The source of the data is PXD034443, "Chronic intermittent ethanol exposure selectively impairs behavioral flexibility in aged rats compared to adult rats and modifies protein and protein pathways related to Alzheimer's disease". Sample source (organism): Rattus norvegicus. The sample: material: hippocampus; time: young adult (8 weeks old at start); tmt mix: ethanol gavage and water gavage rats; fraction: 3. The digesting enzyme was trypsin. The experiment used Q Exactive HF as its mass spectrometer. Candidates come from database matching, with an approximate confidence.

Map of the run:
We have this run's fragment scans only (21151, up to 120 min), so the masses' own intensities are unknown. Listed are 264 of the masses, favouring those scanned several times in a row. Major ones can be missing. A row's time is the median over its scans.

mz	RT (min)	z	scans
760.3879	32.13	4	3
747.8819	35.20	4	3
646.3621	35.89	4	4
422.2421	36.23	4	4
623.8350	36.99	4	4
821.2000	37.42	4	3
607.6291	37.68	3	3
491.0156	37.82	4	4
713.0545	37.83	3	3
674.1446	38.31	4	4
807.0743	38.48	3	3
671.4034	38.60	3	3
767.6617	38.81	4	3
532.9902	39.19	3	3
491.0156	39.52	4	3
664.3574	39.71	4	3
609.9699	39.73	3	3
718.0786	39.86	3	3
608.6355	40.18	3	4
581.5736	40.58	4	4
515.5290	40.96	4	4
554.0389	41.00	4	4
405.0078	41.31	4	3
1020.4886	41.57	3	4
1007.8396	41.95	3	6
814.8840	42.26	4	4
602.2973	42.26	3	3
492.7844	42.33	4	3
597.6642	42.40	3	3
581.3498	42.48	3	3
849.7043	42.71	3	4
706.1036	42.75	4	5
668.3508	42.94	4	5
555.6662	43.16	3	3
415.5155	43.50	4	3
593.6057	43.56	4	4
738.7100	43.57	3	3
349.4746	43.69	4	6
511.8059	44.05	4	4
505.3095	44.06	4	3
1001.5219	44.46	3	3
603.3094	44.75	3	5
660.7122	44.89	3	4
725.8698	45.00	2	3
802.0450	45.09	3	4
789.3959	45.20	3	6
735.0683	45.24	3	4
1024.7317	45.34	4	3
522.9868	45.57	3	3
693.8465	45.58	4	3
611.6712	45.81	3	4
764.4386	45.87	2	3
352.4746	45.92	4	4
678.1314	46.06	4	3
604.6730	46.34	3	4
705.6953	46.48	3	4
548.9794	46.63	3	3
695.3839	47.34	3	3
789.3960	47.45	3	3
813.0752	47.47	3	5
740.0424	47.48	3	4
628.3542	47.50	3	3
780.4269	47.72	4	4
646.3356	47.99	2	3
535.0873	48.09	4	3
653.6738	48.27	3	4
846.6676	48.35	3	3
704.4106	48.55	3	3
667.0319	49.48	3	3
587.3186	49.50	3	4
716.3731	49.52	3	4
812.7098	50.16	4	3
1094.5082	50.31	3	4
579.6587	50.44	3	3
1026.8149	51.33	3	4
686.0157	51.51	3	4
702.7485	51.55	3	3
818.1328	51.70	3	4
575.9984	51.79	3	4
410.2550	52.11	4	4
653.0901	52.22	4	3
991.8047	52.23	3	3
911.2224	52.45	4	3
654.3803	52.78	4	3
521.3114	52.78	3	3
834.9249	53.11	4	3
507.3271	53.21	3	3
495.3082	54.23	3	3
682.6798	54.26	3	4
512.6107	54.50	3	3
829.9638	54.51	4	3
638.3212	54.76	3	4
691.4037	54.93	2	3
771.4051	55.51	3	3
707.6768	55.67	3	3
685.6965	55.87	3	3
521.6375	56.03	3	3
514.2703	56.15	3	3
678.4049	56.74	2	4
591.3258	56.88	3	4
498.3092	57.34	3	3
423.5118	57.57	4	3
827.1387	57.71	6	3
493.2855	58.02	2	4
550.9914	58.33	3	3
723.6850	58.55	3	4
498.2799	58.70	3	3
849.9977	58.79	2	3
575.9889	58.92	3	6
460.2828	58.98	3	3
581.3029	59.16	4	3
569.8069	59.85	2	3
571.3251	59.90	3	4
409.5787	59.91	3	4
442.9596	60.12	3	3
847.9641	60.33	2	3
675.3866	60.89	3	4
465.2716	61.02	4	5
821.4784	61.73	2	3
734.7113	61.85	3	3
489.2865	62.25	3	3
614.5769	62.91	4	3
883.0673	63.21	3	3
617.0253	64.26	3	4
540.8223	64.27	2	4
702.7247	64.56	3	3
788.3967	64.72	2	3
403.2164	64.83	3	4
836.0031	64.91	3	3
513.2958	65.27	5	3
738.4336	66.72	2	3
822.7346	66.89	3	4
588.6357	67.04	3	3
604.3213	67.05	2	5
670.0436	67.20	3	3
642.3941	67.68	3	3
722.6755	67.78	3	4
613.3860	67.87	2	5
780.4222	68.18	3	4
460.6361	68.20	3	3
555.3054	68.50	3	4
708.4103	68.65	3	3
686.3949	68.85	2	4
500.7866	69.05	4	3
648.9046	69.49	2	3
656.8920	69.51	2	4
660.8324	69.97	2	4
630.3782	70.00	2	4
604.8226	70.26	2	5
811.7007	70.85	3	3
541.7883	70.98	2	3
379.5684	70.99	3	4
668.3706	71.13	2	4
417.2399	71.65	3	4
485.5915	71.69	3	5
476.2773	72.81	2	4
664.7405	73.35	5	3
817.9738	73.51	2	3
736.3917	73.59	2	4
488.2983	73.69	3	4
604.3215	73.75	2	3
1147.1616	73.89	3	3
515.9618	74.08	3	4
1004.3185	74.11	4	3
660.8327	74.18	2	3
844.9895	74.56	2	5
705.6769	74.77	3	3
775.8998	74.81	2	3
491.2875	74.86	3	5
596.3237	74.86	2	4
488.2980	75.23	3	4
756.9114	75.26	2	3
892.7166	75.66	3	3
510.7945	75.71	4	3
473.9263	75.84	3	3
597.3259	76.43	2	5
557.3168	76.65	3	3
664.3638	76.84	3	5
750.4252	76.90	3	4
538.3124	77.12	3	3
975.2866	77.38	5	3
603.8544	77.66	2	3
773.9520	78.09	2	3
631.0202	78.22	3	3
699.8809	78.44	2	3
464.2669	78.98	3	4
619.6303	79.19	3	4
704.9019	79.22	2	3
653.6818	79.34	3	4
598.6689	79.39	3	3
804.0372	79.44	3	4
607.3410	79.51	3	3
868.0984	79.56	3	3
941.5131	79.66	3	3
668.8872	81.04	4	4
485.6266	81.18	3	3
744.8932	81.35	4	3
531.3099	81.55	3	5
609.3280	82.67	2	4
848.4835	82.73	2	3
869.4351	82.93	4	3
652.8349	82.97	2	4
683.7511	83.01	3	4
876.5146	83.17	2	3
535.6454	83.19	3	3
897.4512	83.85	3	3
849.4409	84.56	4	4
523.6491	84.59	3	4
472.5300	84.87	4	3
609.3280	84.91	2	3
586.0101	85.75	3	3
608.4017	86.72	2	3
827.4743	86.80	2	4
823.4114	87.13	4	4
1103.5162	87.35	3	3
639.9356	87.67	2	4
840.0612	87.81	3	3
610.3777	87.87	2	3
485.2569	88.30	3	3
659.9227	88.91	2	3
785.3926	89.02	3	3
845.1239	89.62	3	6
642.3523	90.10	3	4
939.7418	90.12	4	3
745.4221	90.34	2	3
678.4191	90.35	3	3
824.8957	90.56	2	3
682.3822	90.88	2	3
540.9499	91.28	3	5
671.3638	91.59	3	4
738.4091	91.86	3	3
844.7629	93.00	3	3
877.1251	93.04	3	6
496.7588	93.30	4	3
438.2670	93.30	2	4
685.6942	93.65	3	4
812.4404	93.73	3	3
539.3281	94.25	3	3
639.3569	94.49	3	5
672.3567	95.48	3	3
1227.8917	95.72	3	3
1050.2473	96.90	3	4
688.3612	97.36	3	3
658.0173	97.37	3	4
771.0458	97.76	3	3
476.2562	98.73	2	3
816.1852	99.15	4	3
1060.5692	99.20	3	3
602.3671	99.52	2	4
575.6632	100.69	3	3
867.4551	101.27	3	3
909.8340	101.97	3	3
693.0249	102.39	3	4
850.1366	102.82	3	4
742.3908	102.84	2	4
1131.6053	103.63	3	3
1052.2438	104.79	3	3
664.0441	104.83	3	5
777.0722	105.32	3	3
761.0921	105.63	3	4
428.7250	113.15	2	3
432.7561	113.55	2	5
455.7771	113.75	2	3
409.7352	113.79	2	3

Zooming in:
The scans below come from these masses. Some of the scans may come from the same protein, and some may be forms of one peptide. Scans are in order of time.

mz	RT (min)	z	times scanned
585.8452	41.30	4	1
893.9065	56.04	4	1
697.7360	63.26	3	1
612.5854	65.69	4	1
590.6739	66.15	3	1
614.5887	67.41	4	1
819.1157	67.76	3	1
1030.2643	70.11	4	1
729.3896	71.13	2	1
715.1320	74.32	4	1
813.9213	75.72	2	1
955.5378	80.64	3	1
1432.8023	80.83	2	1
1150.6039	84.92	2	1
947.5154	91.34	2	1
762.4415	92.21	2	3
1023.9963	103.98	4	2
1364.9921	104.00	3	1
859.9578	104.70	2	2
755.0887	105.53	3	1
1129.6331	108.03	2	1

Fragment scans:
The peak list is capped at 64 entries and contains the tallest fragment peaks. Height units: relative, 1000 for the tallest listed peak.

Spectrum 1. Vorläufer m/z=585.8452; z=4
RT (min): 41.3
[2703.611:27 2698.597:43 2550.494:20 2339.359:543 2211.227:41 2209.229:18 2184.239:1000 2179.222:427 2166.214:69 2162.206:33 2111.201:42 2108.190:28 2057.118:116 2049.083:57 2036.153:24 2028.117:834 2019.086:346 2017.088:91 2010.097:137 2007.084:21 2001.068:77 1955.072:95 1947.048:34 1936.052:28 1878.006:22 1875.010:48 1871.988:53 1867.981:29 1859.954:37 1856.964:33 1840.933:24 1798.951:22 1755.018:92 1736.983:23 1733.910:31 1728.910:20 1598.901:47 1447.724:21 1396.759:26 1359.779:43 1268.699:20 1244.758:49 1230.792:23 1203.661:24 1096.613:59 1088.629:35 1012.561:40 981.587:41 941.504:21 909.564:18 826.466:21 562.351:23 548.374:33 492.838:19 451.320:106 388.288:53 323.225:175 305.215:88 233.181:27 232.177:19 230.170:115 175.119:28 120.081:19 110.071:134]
Best candidate: [TMTpro]-K[TMTpro]EDDMETK[TMTpro]K[TMTpro] [0.90]
From: Protein phosphatase methylesterase 1 (Ppme1, Q4FZT2)
Peak labels:
  451.320 y1
  492.838 y3^2+
  1244.758 y5
  1359.779 y6
  981.587 b3
  1096.613 b4
  305.215 whole tag

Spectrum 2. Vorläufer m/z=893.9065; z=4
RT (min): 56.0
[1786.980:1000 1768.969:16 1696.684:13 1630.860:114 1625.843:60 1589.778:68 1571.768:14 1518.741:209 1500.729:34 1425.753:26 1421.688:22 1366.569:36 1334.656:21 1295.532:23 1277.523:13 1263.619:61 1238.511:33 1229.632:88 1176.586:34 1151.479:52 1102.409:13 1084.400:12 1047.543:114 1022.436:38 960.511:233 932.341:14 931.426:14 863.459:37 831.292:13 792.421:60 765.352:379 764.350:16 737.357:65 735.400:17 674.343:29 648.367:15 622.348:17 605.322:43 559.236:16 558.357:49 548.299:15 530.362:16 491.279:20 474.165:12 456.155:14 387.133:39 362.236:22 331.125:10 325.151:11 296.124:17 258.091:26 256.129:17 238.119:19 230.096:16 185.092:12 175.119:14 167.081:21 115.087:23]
Best candidate: [TMTpro]-GEGGC[Carbamidomethyl]PC[Carbamidomethyl]ESGAGGDTSTVAPSASESPAGSTSTLAR [0.99]
From: Transmembrane protein 132A (Tmem132a, Q80WF4)
Peak labels:
  175.119 y1
  648.367 y6
  735.400 y7
  792.421 y8
  863.459 y9
  960.511 y10
  1047.543 y11
  1176.586 y12
  1263.619 y13
  1334.656 y14
  1421.688 y15
  1518.741 y16
  1589.778 y17
  362.236 b1
  491.279 b2
  548.299 b3
  605.322 b4
  765.352 b5
  1022.436 b7
  1151.479 b8
  1238.511 b9
  1295.532 b10
  1366.569 b11
  1696.684 b15
  1500.729 y16-H2O
  1571.768 y17-H2O
  1277.523 b10-H2O
  737.357 a5
  167.081 internal PS-H2O
  185.092 internal PS
  230.096 internal C[Carbamidomethyl]P-CO
  238.119 internal APS-H2O
  256.129 internal APS
  258.091 internal C[Carbamidomethyl]P
  331.125 internal GGDT
  387.133 internal PC[Carbamidomethyl]E
  474.165 internal PC[Carbamidomethyl]ES
  559.236 internal PSASES

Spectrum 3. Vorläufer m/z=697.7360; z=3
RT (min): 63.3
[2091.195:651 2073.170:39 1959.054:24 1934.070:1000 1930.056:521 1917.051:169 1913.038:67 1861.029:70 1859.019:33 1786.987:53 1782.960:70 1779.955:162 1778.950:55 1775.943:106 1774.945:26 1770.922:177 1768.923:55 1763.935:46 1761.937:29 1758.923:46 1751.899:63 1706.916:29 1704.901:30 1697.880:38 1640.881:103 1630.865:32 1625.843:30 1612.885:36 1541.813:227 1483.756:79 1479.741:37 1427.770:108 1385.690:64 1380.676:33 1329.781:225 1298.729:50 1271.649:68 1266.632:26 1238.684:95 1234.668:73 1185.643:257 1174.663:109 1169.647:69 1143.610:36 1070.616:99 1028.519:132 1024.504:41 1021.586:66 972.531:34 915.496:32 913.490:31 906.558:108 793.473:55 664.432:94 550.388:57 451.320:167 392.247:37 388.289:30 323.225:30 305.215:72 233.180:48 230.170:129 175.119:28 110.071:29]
Best candidate: [TMTpro]-SMK[TMTpro]DDLENVK[TMTpro] [0.99]
From: Integrin beta-1 (Itgb1, P49134)
Peak labels:
  451.320 y1
  550.388 y2
  664.432 y3
  793.473 y4
  906.558 y5
  1021.586 y6
  392.247 b1
  1070.616 b4
  1185.643 b5
  1298.729 b6
  1427.770 b7
  1541.813 b8
  1640.881 b9
  1612.885 a9
  2091.195 prec
  305.215 whole tag

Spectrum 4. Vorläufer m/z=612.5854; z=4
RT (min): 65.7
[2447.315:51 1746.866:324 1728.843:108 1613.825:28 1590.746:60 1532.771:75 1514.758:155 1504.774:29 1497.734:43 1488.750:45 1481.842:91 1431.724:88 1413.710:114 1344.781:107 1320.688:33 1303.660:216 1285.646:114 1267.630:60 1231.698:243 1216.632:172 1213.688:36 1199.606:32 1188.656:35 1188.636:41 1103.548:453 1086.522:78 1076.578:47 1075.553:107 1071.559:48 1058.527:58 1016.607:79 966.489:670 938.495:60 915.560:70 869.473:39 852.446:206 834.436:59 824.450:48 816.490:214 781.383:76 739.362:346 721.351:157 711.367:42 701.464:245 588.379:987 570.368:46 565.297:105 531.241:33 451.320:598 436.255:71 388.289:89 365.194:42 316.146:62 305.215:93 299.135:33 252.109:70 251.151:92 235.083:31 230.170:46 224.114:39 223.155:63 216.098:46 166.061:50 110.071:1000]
Best candidate: [TMTpro]-MESSINHISQTVDIHK[TMTpro] [0.99]
From: RCG22366, isoform CRA_b (Abi2, A6IPC6)
Peak labels:
  451.320 y1
  588.379 y2
  701.464 y3
  816.490 y4
  915.560 y5
  1016.607 y6
  1231.698 y8
  1344.781 y9
  1481.842 y10
  436.255 b1
  565.297 b2
  739.362 b4
  852.446 b5
  966.489 b6
  1103.548 b7
  1216.632 b8
  1303.660 b9
  1431.724 b10
  1532.771 b11
  1746.866 b13
  570.368 y2-H2O
  1213.688 y8-H2O
  721.351 b4-H2O
  834.436 b5-H2O
  1086.522 b7-NH3
  1199.606 b8-NH3
  1285.646 b9-H2O
  1413.710 b10-H2O
  1514.758 b11-H2O
  1613.825 b12-H2O
  1728.843 b13-H2O
  711.367 a4
  824.450 a5
  938.495 a6
  1075.553 a7
  1188.636 a8
  1504.774 a11
  2447.315 prec
  216.098 internal SQ
  223.155 internal HI-CO
  224.114 internal NH-CO
  251.151 internal HI
  252.109 internal NH
  365.194 internal INH
  110.071 H immonium
  305.215 whole tag

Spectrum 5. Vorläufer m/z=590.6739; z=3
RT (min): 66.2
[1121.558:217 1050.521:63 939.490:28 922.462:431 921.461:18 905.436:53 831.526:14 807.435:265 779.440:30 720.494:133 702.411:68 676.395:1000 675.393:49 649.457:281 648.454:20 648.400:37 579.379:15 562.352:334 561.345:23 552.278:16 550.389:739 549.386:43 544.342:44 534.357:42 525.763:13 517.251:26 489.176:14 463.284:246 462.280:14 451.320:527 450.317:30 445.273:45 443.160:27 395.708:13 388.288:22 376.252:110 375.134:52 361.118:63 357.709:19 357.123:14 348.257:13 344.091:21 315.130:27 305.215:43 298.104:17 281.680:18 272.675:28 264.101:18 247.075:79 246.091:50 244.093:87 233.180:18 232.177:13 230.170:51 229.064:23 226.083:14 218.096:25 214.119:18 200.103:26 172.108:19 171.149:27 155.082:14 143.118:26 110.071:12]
Best candidate: [TMTpro]-ASVNMDQAVVK[TMTpro] [0.99]
From: Disks large-associated protein 1 (Dlgap1, P97836)
Peak labels:
  451.320 y1
  550.389 y2
  649.457 y3
  720.494 y4
  376.252 b1
  463.284 b2
  562.352 b3
  676.395 b4
  807.435 b5
  922.462 b6
  1050.521 b7
  1121.558 b8
  831.526 y5-NH3
  445.273 b2-H2O
  544.342 b3-H2O
  905.436 b6-NH3
  348.257 a1
  534.357 a3
  648.400 a4
  779.440 a5
  172.108 internal QA-CO
  200.103 internal QA
  214.119 internal VN
  218.096 internal NM-CO
  244.093 internal DQ
  246.091 internal NM
  247.075 internal MD
  315.130 internal DQA
  361.118 internal NMD
  375.134 internal MDQ
  489.176 internal NMDQ
  305.215 whole tag

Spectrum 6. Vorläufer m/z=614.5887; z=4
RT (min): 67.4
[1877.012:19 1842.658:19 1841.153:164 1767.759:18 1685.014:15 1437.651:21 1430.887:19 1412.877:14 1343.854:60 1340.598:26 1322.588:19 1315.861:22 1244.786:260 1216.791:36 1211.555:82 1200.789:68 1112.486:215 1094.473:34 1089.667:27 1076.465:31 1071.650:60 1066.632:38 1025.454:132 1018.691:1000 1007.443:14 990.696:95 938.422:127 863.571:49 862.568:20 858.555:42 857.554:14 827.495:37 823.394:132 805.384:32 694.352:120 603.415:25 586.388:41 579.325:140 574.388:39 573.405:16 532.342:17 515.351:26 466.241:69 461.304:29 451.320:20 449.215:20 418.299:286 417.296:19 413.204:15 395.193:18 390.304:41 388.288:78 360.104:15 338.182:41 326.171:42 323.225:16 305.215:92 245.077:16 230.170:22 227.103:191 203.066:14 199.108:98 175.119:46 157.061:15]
Best candidate: [TMTpro]-LPAK[TMTpro]PEVSSDEDIQYR [0.99]
From: Trifunctional enzyme subunit alpha, mitochondrial (Hadha, Q64428)
Peak labels:
  175.119 y1
  338.182 y2
  466.241 y3
  579.325 y4
  694.352 y5
  823.394 y6
  938.422 y7
  1025.454 y8
  1112.486 y9
  1211.555 y10
  1340.598 y11
  1437.651 y12
  418.299 b1
  515.351 b2
  586.388 b3
  1018.691 b4
  1244.786 b6
  1343.854 b7
  1430.887 b8
  1877.012 b12
  449.215 y3-NH3
  805.384 y6-H2O
  1007.443 y8-H2O
  1094.473 y9-H2O
  1322.588 y11-H2O
  1412.877 b8-H2O
  390.304 a1
  990.696 a4
  1216.791 a6
  1315.861 a7
  199.108 internal PE-CO
  203.066 internal SD
  227.103 internal PE
  245.077 internal DE
  326.171 internal PEV
  360.104 internal DED
  413.204 internal PEVS
  827.495 internal PAK[TMTpro]PE
  305.215 whole tag

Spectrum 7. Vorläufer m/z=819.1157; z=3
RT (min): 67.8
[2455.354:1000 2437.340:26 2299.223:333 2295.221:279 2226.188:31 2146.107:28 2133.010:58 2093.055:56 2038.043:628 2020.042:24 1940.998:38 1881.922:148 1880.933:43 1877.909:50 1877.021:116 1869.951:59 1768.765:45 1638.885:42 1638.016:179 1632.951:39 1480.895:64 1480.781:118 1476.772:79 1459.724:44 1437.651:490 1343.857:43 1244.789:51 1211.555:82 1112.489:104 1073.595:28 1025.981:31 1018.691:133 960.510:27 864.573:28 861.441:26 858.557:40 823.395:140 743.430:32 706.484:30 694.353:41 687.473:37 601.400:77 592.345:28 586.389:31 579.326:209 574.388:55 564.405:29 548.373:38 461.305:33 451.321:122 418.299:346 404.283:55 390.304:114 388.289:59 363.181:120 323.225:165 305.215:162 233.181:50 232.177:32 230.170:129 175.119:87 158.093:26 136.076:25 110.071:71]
The same neutral mass as scan 6, at another charge and at about the same time. The peaks in common include scan 6's b12, y1, y4, y5, y6, y9, y10 and y12.
Best candidate: [TMTpro]-LPAK[TMTpro]PEVSSDEDIQYR [0.99]
From: Trifunctional enzyme subunit alpha, mitochondrial (Hadha, Q64428)
Peak labels:
  175.119 y1
  579.326 y4
  694.353 y5
  823.395 y6
  1112.489 y9
  1211.555 y10
  1437.651 y12
  1869.951 y13
  1940.998 y14
  2038.043 y15
  418.299 b1
  586.389 b3
  1018.691 b4
  1244.789 b6
  1343.857 b7
  1632.951 b10
  1877.021 b12
  158.093 y1-NH3
  2020.042 y15-H2O
  390.304 a1
  601.400 internal PAK[TMTpro]
  136.076 Y immonium
  305.215 whole tag

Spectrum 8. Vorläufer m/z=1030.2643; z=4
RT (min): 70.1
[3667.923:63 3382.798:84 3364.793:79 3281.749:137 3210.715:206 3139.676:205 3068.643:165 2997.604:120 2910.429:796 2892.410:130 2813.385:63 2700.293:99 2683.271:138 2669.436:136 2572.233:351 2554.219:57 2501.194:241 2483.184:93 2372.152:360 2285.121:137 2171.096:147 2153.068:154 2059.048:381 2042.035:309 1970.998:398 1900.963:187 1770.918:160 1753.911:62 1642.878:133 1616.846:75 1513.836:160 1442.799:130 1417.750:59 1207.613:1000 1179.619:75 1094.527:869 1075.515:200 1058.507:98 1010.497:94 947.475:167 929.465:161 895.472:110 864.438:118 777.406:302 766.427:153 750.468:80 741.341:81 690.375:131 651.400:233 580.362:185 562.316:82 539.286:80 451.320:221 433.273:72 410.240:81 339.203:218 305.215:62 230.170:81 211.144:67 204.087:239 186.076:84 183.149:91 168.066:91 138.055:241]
Best candidate: [TMTpro]-QEQSSTEIPLQAESDQAAEEEAK[TMTpro]DEGEEK[TMTpro] [0.99]
From: A-kinase anchor protein 12 (Akap12, Q5QD51)
Peak labels:
  451.320 y1
  580.362 y2
  766.427 y4
  895.472 y5
  1010.497 y6
  1442.799 y7
  1513.836 y8
  1642.878 y9
  1900.963 y11
  2171.096 y14
  433.273 b1
  562.316 b2
  690.375 b3
  777.406 b4
  864.438 b5
  1094.527 b7
  1207.613 b8
  1417.750 b10
  1616.846 b12
  1753.911 y10-H2O
  2153.068 y14-H2O
  2683.271 y19-H2O
  947.475 b6-H2O
  1179.619 a8
  183.149 internal IP-CO
  211.144 internal IP
  339.203 internal PLQ
  410.240 internal PLQA
  539.286 internal PLQAE
  305.215 whole tag

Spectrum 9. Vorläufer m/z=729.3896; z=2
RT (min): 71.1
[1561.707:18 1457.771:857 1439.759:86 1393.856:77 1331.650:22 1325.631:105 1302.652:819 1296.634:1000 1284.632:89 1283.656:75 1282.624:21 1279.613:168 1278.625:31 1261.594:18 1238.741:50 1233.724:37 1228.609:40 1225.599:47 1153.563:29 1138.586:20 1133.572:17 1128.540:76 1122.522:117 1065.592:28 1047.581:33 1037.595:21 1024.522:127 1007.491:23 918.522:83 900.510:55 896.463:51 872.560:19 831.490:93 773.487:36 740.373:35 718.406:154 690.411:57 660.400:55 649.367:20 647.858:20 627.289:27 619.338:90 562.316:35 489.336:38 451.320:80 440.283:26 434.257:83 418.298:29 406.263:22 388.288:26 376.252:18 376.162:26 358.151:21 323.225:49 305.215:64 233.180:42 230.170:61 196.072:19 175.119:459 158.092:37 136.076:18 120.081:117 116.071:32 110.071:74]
Best candidate: [TMTpro]-EQGVLSFW[Dioxidation]R [0.90]
From: ADP/ATP translocase 2 (Slc25a5, Q09073)
Peak labels:
  175.119 y1
  627.289 y4
  740.373 y5
  896.463 y7
  1024.522 y8
  434.257 b1
  562.316 b2
  619.338 b3
  718.406 b4
  831.490 b5
  918.522 b6
  1065.592 b7
  1283.656 b8
  158.092 y1-NH3
  376.162 y2-NH3
  1007.491 y8-NH3
  900.510 b6-H2O
  1047.581 b7-H2O
  406.263 a1
  690.411 a4
  1037.595 a7
  1457.771 prec
  120.081 F immonium
  305.215 whole tag

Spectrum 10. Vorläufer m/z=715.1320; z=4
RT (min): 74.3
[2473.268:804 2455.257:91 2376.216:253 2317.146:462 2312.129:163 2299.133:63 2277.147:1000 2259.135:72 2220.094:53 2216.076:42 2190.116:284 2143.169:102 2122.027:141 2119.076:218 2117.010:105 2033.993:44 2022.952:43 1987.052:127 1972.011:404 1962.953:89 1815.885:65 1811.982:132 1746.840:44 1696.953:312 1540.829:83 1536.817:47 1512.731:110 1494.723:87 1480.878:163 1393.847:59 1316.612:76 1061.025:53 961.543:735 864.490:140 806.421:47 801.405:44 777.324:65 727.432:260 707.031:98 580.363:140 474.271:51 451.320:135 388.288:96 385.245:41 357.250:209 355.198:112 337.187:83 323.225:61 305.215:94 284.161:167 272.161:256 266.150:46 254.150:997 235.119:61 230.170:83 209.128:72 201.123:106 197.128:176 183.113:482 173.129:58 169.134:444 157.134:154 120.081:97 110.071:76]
Best candidate: LSAIPVSAFC[Carbamidomethyl]DSESK[TMTpro]PHFEK[TMTpro] [0.99]
From: Kynurenine--oxoglutarate transaminase 3 (Kyat3, Q58FK9)
Peak labels:
  451.320 y1
  580.363 y2
  727.432 y3
  864.490 y4
  961.543 y5
  1393.847 y6
  1480.878 y7
  1696.953 y9
  1811.982 y10
  1972.011 y11
  2119.076 y12
  707.031 y12^3+
  2190.116 y13
  2277.147 y14
  2376.216 y15
  2473.268 y16
  201.123 b2
  272.161 b3
  385.245 b4
  2259.135 y14-H2O
  2455.257 y16-H2O
  183.113 b2-H2O
  254.150 b3-H2O
  173.129 a2
  357.250 a4
  169.134 internal PV-CO
  197.128 internal PV
  235.119 internal PH
  266.150 internal PVS-H2O
  284.161 internal PVS
  355.198 internal PVSA
  110.071 H immonium
  120.081 F immonium
  305.215 whole tag

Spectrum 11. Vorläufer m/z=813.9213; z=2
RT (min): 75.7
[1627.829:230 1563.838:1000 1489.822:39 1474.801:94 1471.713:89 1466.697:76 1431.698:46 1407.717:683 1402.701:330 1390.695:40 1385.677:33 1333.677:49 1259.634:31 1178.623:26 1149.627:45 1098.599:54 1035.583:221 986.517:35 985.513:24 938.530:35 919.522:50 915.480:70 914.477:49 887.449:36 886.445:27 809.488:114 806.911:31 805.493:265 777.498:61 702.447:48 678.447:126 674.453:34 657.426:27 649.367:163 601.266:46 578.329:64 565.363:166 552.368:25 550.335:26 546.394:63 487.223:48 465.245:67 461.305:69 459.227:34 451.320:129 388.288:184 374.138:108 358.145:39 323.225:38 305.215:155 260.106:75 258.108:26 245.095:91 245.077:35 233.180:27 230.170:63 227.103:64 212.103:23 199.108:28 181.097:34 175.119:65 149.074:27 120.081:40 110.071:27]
Best candidate: [TMTpro]-C[Carbamidomethyl]LAPM[Oxidation]MSEVIR [0.55]; alternatively [TMTpro]-C[Carbamidomethyl]LAPMM[Oxidation]SEVIR [0.35]
From: Trifunctional enzyme subunit alpha, mitochondrial (Hadha, Q64428)
Peak labels under the best match:
  175.119 y1
  465.245 b1
  578.329 b2
  649.367 b3
  914.477 y8-CH4SO
  985.513 y9-CH4SO
  1098.599 y10-CH4SO
  550.335 a2
  305.215 whole tag

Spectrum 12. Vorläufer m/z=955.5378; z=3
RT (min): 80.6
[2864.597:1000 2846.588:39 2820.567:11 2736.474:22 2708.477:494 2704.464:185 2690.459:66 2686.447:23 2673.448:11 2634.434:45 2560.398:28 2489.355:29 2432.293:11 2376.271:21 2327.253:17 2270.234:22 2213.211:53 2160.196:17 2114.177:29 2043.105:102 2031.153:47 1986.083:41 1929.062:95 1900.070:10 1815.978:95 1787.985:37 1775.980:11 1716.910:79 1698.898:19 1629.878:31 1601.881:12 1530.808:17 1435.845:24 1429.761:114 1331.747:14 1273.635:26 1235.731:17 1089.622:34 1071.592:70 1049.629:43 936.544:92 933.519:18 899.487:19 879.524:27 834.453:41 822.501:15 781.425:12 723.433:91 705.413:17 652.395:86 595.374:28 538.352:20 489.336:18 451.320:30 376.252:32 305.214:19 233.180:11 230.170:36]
Best candidate: [TMTpro]-ALSEEVRPQDTVSVIGGVAGGSK[TMTpro] [0.99]
From: Aminopeptidase (Npepps, F1M9V7)
Peak labels:
  451.320 y1
  538.352 y2
  595.374 y3
  652.395 y4
  723.433 y5
  822.501 y6
  879.524 y7
  936.544 y8
  1049.629 y9
  1235.731 y11
  1435.845 y13
  1775.980 y16
  2031.153 y18
  2160.196 y19
  2376.271 y21
  2489.355 y22
  376.252 b1
  489.336 b2
  705.413 b4
  834.453 b5
  933.519 b6
  1089.622 b7
  1429.761 b10
  1530.808 b11
  1629.878 b12
  1716.910 b13
  1815.978 b14
  1929.062 b15
  1986.083 b16
  2043.105 b17
  1071.592 b18^2+
  2213.211 b19
  2270.234 b20
  2327.253 b21
  1698.898 b13-H2O
  899.487 b14-H2O^2+
  1601.881 a12
  1787.985 a14
  2864.597 prec
  305.214 whole tag

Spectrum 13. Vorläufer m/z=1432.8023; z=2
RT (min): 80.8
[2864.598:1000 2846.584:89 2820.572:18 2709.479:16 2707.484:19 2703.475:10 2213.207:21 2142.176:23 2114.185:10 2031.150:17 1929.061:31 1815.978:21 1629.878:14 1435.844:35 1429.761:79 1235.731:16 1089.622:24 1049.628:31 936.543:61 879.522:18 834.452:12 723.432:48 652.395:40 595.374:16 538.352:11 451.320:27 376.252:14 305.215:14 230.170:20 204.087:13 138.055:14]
Same neutral mass as scan 12, at another charge and at about the same time. Shared peaks include scan 12's y4, y5, y7, y8, y9, y11, y13 and y18.
Best candidate: [TMTpro]-ALSEEVRPQDTVSVIGGVAGGSK[TMTpro] [0.99]
From: Aminopeptidase (Npepps, F1M9V7)
Peak labels:
  451.320 y1
  538.352 y2
  595.374 y3
  652.395 y4
  723.432 y5
  879.522 y7
  936.543 y8
  1049.628 y9
  1235.731 y11
  1435.844 y13
  2031.150 y18
  376.252 b1
  834.452 b5
  1089.622 b7
  1429.761 b10
  1629.878 b12
  1815.978 b14
  1929.061 b15
  2142.176 b18
  2213.207 b19
  2114.185 a18
  2864.598 prec
  305.215 whole tag

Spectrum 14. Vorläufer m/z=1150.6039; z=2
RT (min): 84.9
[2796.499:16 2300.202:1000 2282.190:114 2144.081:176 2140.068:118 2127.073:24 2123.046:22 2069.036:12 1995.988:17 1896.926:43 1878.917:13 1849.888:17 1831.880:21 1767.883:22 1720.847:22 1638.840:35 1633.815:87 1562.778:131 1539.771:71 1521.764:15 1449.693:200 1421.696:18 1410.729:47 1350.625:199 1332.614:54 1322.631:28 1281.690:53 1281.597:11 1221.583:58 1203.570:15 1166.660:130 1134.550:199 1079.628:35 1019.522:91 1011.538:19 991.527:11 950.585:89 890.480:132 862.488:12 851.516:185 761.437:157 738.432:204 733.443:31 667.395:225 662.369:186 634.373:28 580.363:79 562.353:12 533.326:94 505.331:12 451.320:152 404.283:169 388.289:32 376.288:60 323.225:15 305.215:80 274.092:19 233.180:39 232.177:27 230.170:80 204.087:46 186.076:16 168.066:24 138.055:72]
Best candidate: [TMTpro]-VEEVEEDSEVLASEK[TMTpro] [0.99]
From: A-kinase anchor protein 12 (Akap12, Q5QD51)
Peak labels:
  451.320 y1
  580.363 y2
  667.395 y3
  738.432 y4
  851.516 y5
  950.585 y6
  1079.628 y7
  1166.660 y8
  1281.690 y9
  1410.729 y10
  1539.771 y11
  1638.840 y12
  1767.883 y13
  1896.926 y14
  404.283 b1
  533.326 b2
  662.369 b3
  761.437 b4
  890.480 b5
  1019.522 b6
  1134.550 b7
  1221.583 b8
  1350.625 b9
  1449.693 b10
  1562.778 b11
  1633.815 b12
  1720.847 b13
  1849.888 b14
  562.353 y2-H2O
  1521.764 y11-H2O
  1878.917 y14-H2O
  1203.570 b8-H2O
  1332.614 b9-H2O
  1831.880 b14-H2O
  376.288 a1
  505.331 a2
  634.373 a3
  733.443 a4
  862.488 a5
  991.527 a6
  1322.631 a9
  1421.696 a10
  2300.202 prec
  305.215 whole tag

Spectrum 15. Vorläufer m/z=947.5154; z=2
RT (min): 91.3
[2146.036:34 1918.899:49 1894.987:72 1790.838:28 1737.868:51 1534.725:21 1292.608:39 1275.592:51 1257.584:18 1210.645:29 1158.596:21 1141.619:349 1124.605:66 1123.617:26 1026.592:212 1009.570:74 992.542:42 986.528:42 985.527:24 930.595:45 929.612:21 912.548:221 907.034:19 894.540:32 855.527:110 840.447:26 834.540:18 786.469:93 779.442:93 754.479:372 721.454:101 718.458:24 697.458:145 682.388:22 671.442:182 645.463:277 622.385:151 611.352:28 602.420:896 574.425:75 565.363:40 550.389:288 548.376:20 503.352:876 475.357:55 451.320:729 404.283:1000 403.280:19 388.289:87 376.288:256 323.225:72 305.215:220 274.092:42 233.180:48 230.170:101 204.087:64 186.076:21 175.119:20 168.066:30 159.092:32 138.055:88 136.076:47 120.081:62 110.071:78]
Best candidate: [TMTpro]-VVVC[Trioxidation]DNGTGFVK[TMTpro] [0.90]
From: Actin-related protein 2 (Actr2, Q5M7U6)
Peak labels:
  451.320 y1
  550.389 y2
  697.458 y3
  754.479 y4
  855.527 y5
  912.548 y6
  1026.592 y7
  1141.619 y8
  1292.608 y9
  404.283 b1
  503.352 b2
  602.420 b3
  894.540 y6-H2O
  1009.570 y7-NH3
  1123.617 y8-H2O
  1275.592 y9-NH3
  376.288 a1
  475.357 a2
  574.425 a3
  120.081 F immonium
  305.215 whole tag

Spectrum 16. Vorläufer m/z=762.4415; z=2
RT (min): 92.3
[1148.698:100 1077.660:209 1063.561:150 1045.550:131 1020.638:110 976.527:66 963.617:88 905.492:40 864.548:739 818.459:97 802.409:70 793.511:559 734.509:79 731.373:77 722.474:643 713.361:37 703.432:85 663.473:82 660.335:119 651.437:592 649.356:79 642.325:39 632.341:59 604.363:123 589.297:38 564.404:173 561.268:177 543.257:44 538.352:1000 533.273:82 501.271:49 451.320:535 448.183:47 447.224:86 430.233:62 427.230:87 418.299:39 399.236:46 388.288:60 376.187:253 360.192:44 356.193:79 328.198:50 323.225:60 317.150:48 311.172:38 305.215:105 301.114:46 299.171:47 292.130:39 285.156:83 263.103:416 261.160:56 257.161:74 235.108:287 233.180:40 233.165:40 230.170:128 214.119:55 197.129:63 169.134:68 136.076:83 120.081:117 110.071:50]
Best candidate: DFLAGGVAAAISK[TMTpro] [0.99]
From: ADP/ATP translocase 2 (Slc25a5, Q09073)
Peak labels:
  451.320 y1
  538.352 y2
  651.437 y3
  722.474 y4
  793.511 y5
  864.548 y6
  963.617 y7
  1020.638 y8
  1077.660 y9
  1148.698 y10
  263.103 b2
  376.187 b3
  447.224 b4
  561.268 b6
  660.335 b7
  731.373 b8
  802.409 b9
  543.257 b6-H2O
  642.325 b7-H2O
  713.361 b8-H2O
  235.108 a2
  533.273 a6
  632.341 a7
  214.119 internal GGV
  233.165 internal FL-CO
  261.160 internal FL
  285.156 internal AGGV
  299.171 internal LAGG
  120.081 F immonium
  305.215 whole tag

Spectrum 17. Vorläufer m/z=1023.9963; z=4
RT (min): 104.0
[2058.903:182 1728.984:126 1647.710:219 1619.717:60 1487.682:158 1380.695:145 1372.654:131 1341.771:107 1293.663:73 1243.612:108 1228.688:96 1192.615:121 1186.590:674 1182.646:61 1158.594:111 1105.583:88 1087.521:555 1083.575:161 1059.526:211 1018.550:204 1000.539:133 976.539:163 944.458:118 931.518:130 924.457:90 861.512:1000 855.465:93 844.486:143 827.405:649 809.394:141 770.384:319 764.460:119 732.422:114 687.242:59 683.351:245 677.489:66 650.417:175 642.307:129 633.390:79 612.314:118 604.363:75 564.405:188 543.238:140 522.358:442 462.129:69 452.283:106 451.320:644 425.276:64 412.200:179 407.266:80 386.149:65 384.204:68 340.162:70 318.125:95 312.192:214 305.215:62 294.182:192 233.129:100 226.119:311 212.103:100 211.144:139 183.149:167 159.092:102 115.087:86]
Best candidate: [TMTpro]-FC[Carbamidomethyl]ASGPYVGEDC[Carbamidomethyl]PQWMVPITISTSEDPNQAK[TMTpro] [0.99]
From: Aminopeptidase (Npepps, F1M9V7)
Peak labels:
  451.320 y1
  522.358 y2
  650.417 y3
  764.460 y4
  861.512 y5
  976.539 y6
  1105.583 y7
  1192.615 y8
  1293.663 y9
  1380.695 y10
  452.283 b1
  612.314 b2
  683.351 b3
  770.384 b4
  827.405 b5
  924.457 b6
  1087.521 b7
  1186.590 b8
  1243.612 b9
  1372.654 b10
  1487.682 b11
  1647.710 b12
  2058.903 b15
  633.390 y3-NH3
  844.486 y5-NH3
  809.394 b5-H2O
  1059.526 a7
  1158.594 a8
  1619.717 a12
  183.149 internal PI-CO
  211.144 internal PI
  212.103 internal PN
  226.119 internal PQ
  294.182 internal PIT-H2O
  312.192 internal PIT
  318.125 internal WM
  340.162 internal PNQ
  386.149 internal C[Carbamidomethyl]PQ
  412.200 internal PQW
  425.276 internal PITI
  462.129 internal GEDC[Carbamidomethyl]
  543.238 internal PQWM
  642.307 internal PQWMV
  159.092 W immonium
  305.215 whole tag

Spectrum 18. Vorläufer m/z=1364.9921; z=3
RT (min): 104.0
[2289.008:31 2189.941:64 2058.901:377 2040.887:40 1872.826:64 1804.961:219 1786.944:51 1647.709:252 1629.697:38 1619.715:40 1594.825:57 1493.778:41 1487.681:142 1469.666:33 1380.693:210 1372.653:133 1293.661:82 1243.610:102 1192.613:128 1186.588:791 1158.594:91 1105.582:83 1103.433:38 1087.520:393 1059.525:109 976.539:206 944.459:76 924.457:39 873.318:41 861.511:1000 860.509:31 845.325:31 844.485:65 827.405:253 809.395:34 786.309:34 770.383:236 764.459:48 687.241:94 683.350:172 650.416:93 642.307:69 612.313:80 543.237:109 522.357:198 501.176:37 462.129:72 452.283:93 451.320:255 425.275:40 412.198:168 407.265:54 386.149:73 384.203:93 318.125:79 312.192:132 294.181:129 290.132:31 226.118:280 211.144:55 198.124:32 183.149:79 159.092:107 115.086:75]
The same neutral mass as scan 17, at another charge and at about the same time. Recurring here: scan 17's y3, y4, y5, y6, y7, y8, y9 and y10.
Best candidate: [TMTpro]-FC[Carbamidomethyl]ASGPYVGEDC[Carbamidomethyl]PQWMVPITISTSEDPNQAK[TMTpro] [0.99]
From: Aminopeptidase (Npepps, F1M9V7)
Peak labels:
  451.320 y1
  522.357 y2
  650.416 y3
  764.459 y4
  861.511 y5
  976.539 y6
  1105.582 y7
  1192.613 y8
  1293.661 y9
  1380.693 y10
  1493.778 y11
  1594.825 y12
  1804.961 y14
  452.283 b1
  612.313 b2
  683.350 b3
  770.383 b4
  827.405 b5
  924.457 b6
  1087.520 b7
  1186.588 b8
  1243.610 b9
  1372.653 b10
  1487.681 b11
  1647.709 b12
  1872.826 b14
  2058.901 b15
  2189.941 b16
  2289.008 b17
  844.485 y5-NH3
  1786.944 y14-H2O
  809.395 b5-H2O
  1469.666 b11-H2O
  1629.697 b12-H2O
  2040.887 b15-H2O
  1059.525 a7
  1158.594 a8
  1619.715 a12
  183.149 internal PI-CO
  198.124 internal PQ-CO
  211.144 internal PI
  226.118 internal PQ
  290.132 internal WM-CO
  294.181 internal PIT-H2O
  312.192 internal PIT
  318.125 internal WM
  386.149 internal C[Carbamidomethyl]PQ
  412.198 internal PQW
  425.275 internal PITI
  462.129 internal GEDC[Carbamidomethyl]
  501.176 internal DC[Carbamidomethyl]PQ
  543.237 internal PQWM
  642.307 internal PQWMV
  159.092 W immonium

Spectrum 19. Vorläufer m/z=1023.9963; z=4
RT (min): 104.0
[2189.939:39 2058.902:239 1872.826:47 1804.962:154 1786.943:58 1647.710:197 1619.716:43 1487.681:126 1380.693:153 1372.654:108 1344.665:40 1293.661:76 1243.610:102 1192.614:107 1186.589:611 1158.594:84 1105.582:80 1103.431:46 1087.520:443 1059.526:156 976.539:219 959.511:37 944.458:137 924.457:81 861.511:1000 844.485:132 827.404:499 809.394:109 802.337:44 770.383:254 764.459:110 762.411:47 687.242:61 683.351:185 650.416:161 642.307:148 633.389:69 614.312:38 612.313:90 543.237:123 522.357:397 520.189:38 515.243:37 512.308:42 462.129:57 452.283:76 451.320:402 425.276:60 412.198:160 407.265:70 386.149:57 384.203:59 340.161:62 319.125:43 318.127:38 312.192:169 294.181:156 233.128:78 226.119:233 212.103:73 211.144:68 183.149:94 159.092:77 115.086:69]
The same precursor as scan 17 and at about the same time. The peaks in common include that scan's y3, y4, y5, y6, y7, y8, y9 and y10.
Best candidate: [TMTpro]-FC[Carbamidomethyl]ASGPYVGEDC[Carbamidomethyl]PQWMVPITISTSEDPNQAK[TMTpro] [0.99]
From: Aminopeptidase (Npepps, F1M9V7)
Peak labels:
  451.320 y1
  522.357 y2
  650.416 y3
  764.459 y4
  861.511 y5
  976.539 y6
  1105.582 y7
  1192.614 y8
  1293.661 y9
  1380.693 y10
  1804.962 y14
  452.283 b1
  612.313 b2
  683.351 b3
  770.383 b4
  827.404 b5
  924.457 b6
  1087.520 b7
  1186.589 b8
  1243.610 b9
  1372.654 b10
  1487.681 b11
  1647.710 b12
  1872.826 b14
  2058.902 b15
  2189.939 b16
  633.389 y3-NH3
  844.485 y5-NH3
  959.511 y6-NH3
  1786.943 y14-H2O
  809.394 b5-H2O
  1059.526 a7
  1158.594 a8
  1344.665 a10
  1619.716 a12
  183.149 internal PI-CO
  211.144 internal PI
  212.103 internal PN
  226.119 internal PQ
  294.181 internal PIT-H2O
  312.192 internal PIT
  318.127 internal WM
  340.161 internal PNQ
  386.149 internal C[Carbamidomethyl]PQ
  412.198 internal PQW
  425.276 internal PITI
  462.129 internal GEDC[Carbamidomethyl]
  512.308 internal PITIS
  543.237 internal PQWM
  642.307 internal PQWMV
  159.092 W immonium

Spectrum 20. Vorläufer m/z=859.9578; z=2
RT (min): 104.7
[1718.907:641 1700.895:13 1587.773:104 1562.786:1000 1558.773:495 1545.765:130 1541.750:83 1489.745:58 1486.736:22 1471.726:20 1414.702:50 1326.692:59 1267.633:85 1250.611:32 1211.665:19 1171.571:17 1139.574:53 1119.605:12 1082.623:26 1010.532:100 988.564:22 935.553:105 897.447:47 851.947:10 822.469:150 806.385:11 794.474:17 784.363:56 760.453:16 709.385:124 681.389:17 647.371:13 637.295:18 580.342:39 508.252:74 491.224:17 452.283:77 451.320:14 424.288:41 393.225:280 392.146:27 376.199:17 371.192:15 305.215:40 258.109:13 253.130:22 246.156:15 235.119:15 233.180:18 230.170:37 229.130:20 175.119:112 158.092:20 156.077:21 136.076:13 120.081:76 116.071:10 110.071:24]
Best candidate: [TMTpro]-FQELIFEDFAR [0.99]
From: Protein Niban 2 (Niban2, B4F7E8)
Peak labels:
  175.119 y1
  246.156 y2
  393.225 y3
  508.252 y4
  637.295 y5
  784.363 y6
  897.447 y7
  1010.532 y8
  1139.574 y9
  1267.633 y10
  452.283 b1
  580.342 b2
  709.385 b3
  822.469 b4
  935.553 b5
  1082.623 b6
  1211.665 b7
  1326.692 b8
  158.092 y1-NH3
  229.130 y2-NH3
  376.199 y3-NH3
  491.224 y4-NH3
  1250.611 y10-NH3
  424.288 a1
  681.389 a3
  794.474 a4
  1718.907 prec
  371.192 internal QEL
  392.146 internal FED
  120.081 F immonium
  305.215 whole tag

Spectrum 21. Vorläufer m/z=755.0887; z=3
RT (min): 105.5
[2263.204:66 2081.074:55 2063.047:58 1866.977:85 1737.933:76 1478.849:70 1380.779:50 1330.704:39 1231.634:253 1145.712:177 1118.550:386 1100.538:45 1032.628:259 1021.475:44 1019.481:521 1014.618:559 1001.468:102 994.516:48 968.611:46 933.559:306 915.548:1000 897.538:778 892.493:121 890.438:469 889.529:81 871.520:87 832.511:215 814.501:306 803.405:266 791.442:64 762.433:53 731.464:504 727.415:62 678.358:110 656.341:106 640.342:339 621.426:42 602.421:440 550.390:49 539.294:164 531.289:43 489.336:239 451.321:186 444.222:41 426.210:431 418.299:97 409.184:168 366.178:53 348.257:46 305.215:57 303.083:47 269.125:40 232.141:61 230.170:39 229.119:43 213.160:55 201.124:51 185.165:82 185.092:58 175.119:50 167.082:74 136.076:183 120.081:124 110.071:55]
Best candidate: [TMTpro]-LALETTVLVESYTLPD[Dehydrated]GR [0.90]
From: Actin-related protein 2 (Actr2, Q5M7U6)
Peak labels:
  175.119 y1
  232.141 y2
  426.210 y4
  539.294 y5
  640.342 y6
  803.405 y7
  890.438 y8
  1019.481 y9
  1118.550 y10
  1231.634 y11
  1330.704 y12
  418.299 b1
  489.336 b2
  602.421 b3
  731.464 b4
  832.511 b5
  933.559 b6
  1032.628 b7
  1145.712 b8
  409.184 y4-NH3
  1001.468 y9-H2O
  1100.538 y10-H2O
  814.501 b5-H2O
  915.548 b6-H2O
  1014.618 b7-H2O
  185.165 internal VL-CO
  201.124 internal TV
  213.160 internal VL
  229.119 internal VE
  136.076 Y immonium
  305.215 whole tag

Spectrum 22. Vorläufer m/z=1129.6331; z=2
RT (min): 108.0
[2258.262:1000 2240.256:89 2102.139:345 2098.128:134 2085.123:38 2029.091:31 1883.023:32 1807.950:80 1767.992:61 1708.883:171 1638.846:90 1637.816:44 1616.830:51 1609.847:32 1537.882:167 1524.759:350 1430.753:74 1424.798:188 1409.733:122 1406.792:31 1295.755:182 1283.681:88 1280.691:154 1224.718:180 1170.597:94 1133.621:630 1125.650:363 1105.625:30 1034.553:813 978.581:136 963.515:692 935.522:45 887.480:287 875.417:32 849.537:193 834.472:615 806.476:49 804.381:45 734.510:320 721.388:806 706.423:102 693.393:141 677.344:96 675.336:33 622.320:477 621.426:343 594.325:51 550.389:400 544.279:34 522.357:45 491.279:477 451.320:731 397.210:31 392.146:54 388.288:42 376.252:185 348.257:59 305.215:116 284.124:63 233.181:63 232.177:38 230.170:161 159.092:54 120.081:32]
Best candidate: [TMTpro]-ADMVIEAVFEDLAVK[TMTpro] [0.99]
From: Trifunctional enzyme subunit alpha, mitochondrial (Hadha, Q64428)
Peak labels:
  451.320 y1
  550.389 y2
  621.426 y3
  734.510 y4
  849.537 y5
  978.581 y6
  1125.650 y7
  1224.718 y8
  1295.755 y9
  1424.798 y10
  1537.882 y11
  1767.992 y13
  1883.023 y14
  376.252 b1
  491.279 b2
  622.320 b3
  721.388 b4
  834.472 b5
  963.515 b6
  1034.553 b7
  1133.621 b8
  1280.691 b9
  1409.733 b10
  1524.759 b11
  1708.883 b13
  1807.950 b14
  1406.792 y10-H2O
  348.257 a1
  594.325 a3
  693.393 a4
  806.476 a5
  935.522 a6
  1105.625 a8
  2258.262 prec
  392.146 internal FED
  120.081 F immonium
  305.215 whole tag

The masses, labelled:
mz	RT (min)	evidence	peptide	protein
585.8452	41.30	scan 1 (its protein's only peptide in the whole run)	[TMTpro]-K[TMTpro]EDDMETK[TMTpro]K[TMTpro]	Ppme1 (rests on one peptide)
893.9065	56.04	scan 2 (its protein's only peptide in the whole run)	[TMTpro]-GEGGC[Carbamidomethyl]PC[Carbamidomethyl]ESGAGGDTSTVAPSASESPAGSTSTLAR	Tmem132a (rests on one peptide)
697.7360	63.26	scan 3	[TMTpro]-SMK[TMTpro]DDLENVK[TMTpro]	Itgb1
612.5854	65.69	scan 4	[TMTpro]-MESSINHISQTVDIHK[TMTpro]	Abi2
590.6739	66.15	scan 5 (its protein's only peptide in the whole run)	[TMTpro]-ASVNMDQAVVK[TMTpro]	Dlgap1 (rests on one peptide)
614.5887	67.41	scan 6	[TMTpro]-LPAK[TMTpro]PEVSSDEDIQYR	Hadha
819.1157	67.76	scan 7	[TMTpro]-LPAK[TMTpro]PEVSSDEDIQYR	Hadha
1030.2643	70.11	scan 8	[TMTpro]-QEQSSTEIPLQAESDQAAEEEAK[TMTpro]DEGEEK[TMTpro]	Akap12
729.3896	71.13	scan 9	[TMTpro]-EQGVLSFW[Dioxidation]R	Slc25a5
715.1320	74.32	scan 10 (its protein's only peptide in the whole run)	LSAIPVSAFC[Carbamidomethyl]DSESK[TMTpro]PHFEK[TMTpro]	Kyat3 (rests on one peptide)
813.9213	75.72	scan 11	[TMTpro]-C[Carbamidomethyl]LAPM[Oxidation]MSEVIR (site uncertain)	Hadha
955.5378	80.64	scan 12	[TMTpro]-ALSEEVRPQDTVSVIGGVAGGSK[TMTpro]	Npepps
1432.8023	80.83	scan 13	[TMTpro]-ALSEEVRPQDTVSVIGGVAGGSK[TMTpro]	Npepps
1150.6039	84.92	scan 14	[TMTpro]-VEEVEEDSEVLASEK[TMTpro]	Akap12
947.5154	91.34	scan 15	[TMTpro]-VVVC[Trioxidation]DNGTGFVK[TMTpro]	Actr2
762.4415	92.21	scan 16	DFLAGGVAAAISK[TMTpro]	Slc25a5
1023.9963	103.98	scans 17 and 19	[TMTpro]-FC[Carbamidomethyl]ASGPYVGEDC[Carbamidomethyl]PQWMVPITISTSEDPNQAK[TMTpro]	Npepps
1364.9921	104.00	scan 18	[TMTpro]-FC[Carbamidomethyl]ASGPYVGEDC[Carbamidomethyl]PQWMVPITISTSEDPNQAK[TMTpro]	Npepps
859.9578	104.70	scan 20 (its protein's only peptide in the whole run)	[TMTpro]-FQELIFEDFAR	Niban2 (rests on one peptide)
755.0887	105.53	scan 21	[TMTpro]-LALETTVLVESYTLPD[Dehydrated]GR	Actr2
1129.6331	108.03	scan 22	[TMTpro]-ADMVIEAVFEDLAVK[TMTpro]	Hadha

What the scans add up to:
- Scans 6, 7, 11 and 22: 3 peptides of Trifunctional enzyme subunit alpha, mitochondrial (Hadha, Q64428). These scans cover residues 441-455, 550-560 and 661-676 of its 763 residues.
- Scans 8 and 14: 2 peptides of A-kinase anchor protein 12 (Akap12, Q5QD51). These scans cover residues 232-260 and 1052-1066 of its 1687 residues.
- Scans 9 and 16: 2 peptides of ADP/ATP translocase 2 (Slc25a5, Q09073). These scans cover residues 11-23 and 64-72 of its 298 residues.
- Scans 12, 13, 17, 18 and 19: 2 peptides of Aminopeptidase (Npepps, F1M9V7). These scans cover residues 527-557 and 800-822 of its 920 residues.
- Scans 15 and 21: 2 peptides of Actin-related protein 2 (Actr2, Q5M7U6). These scans cover residues 8-19 and 233-250 of its 394 residues.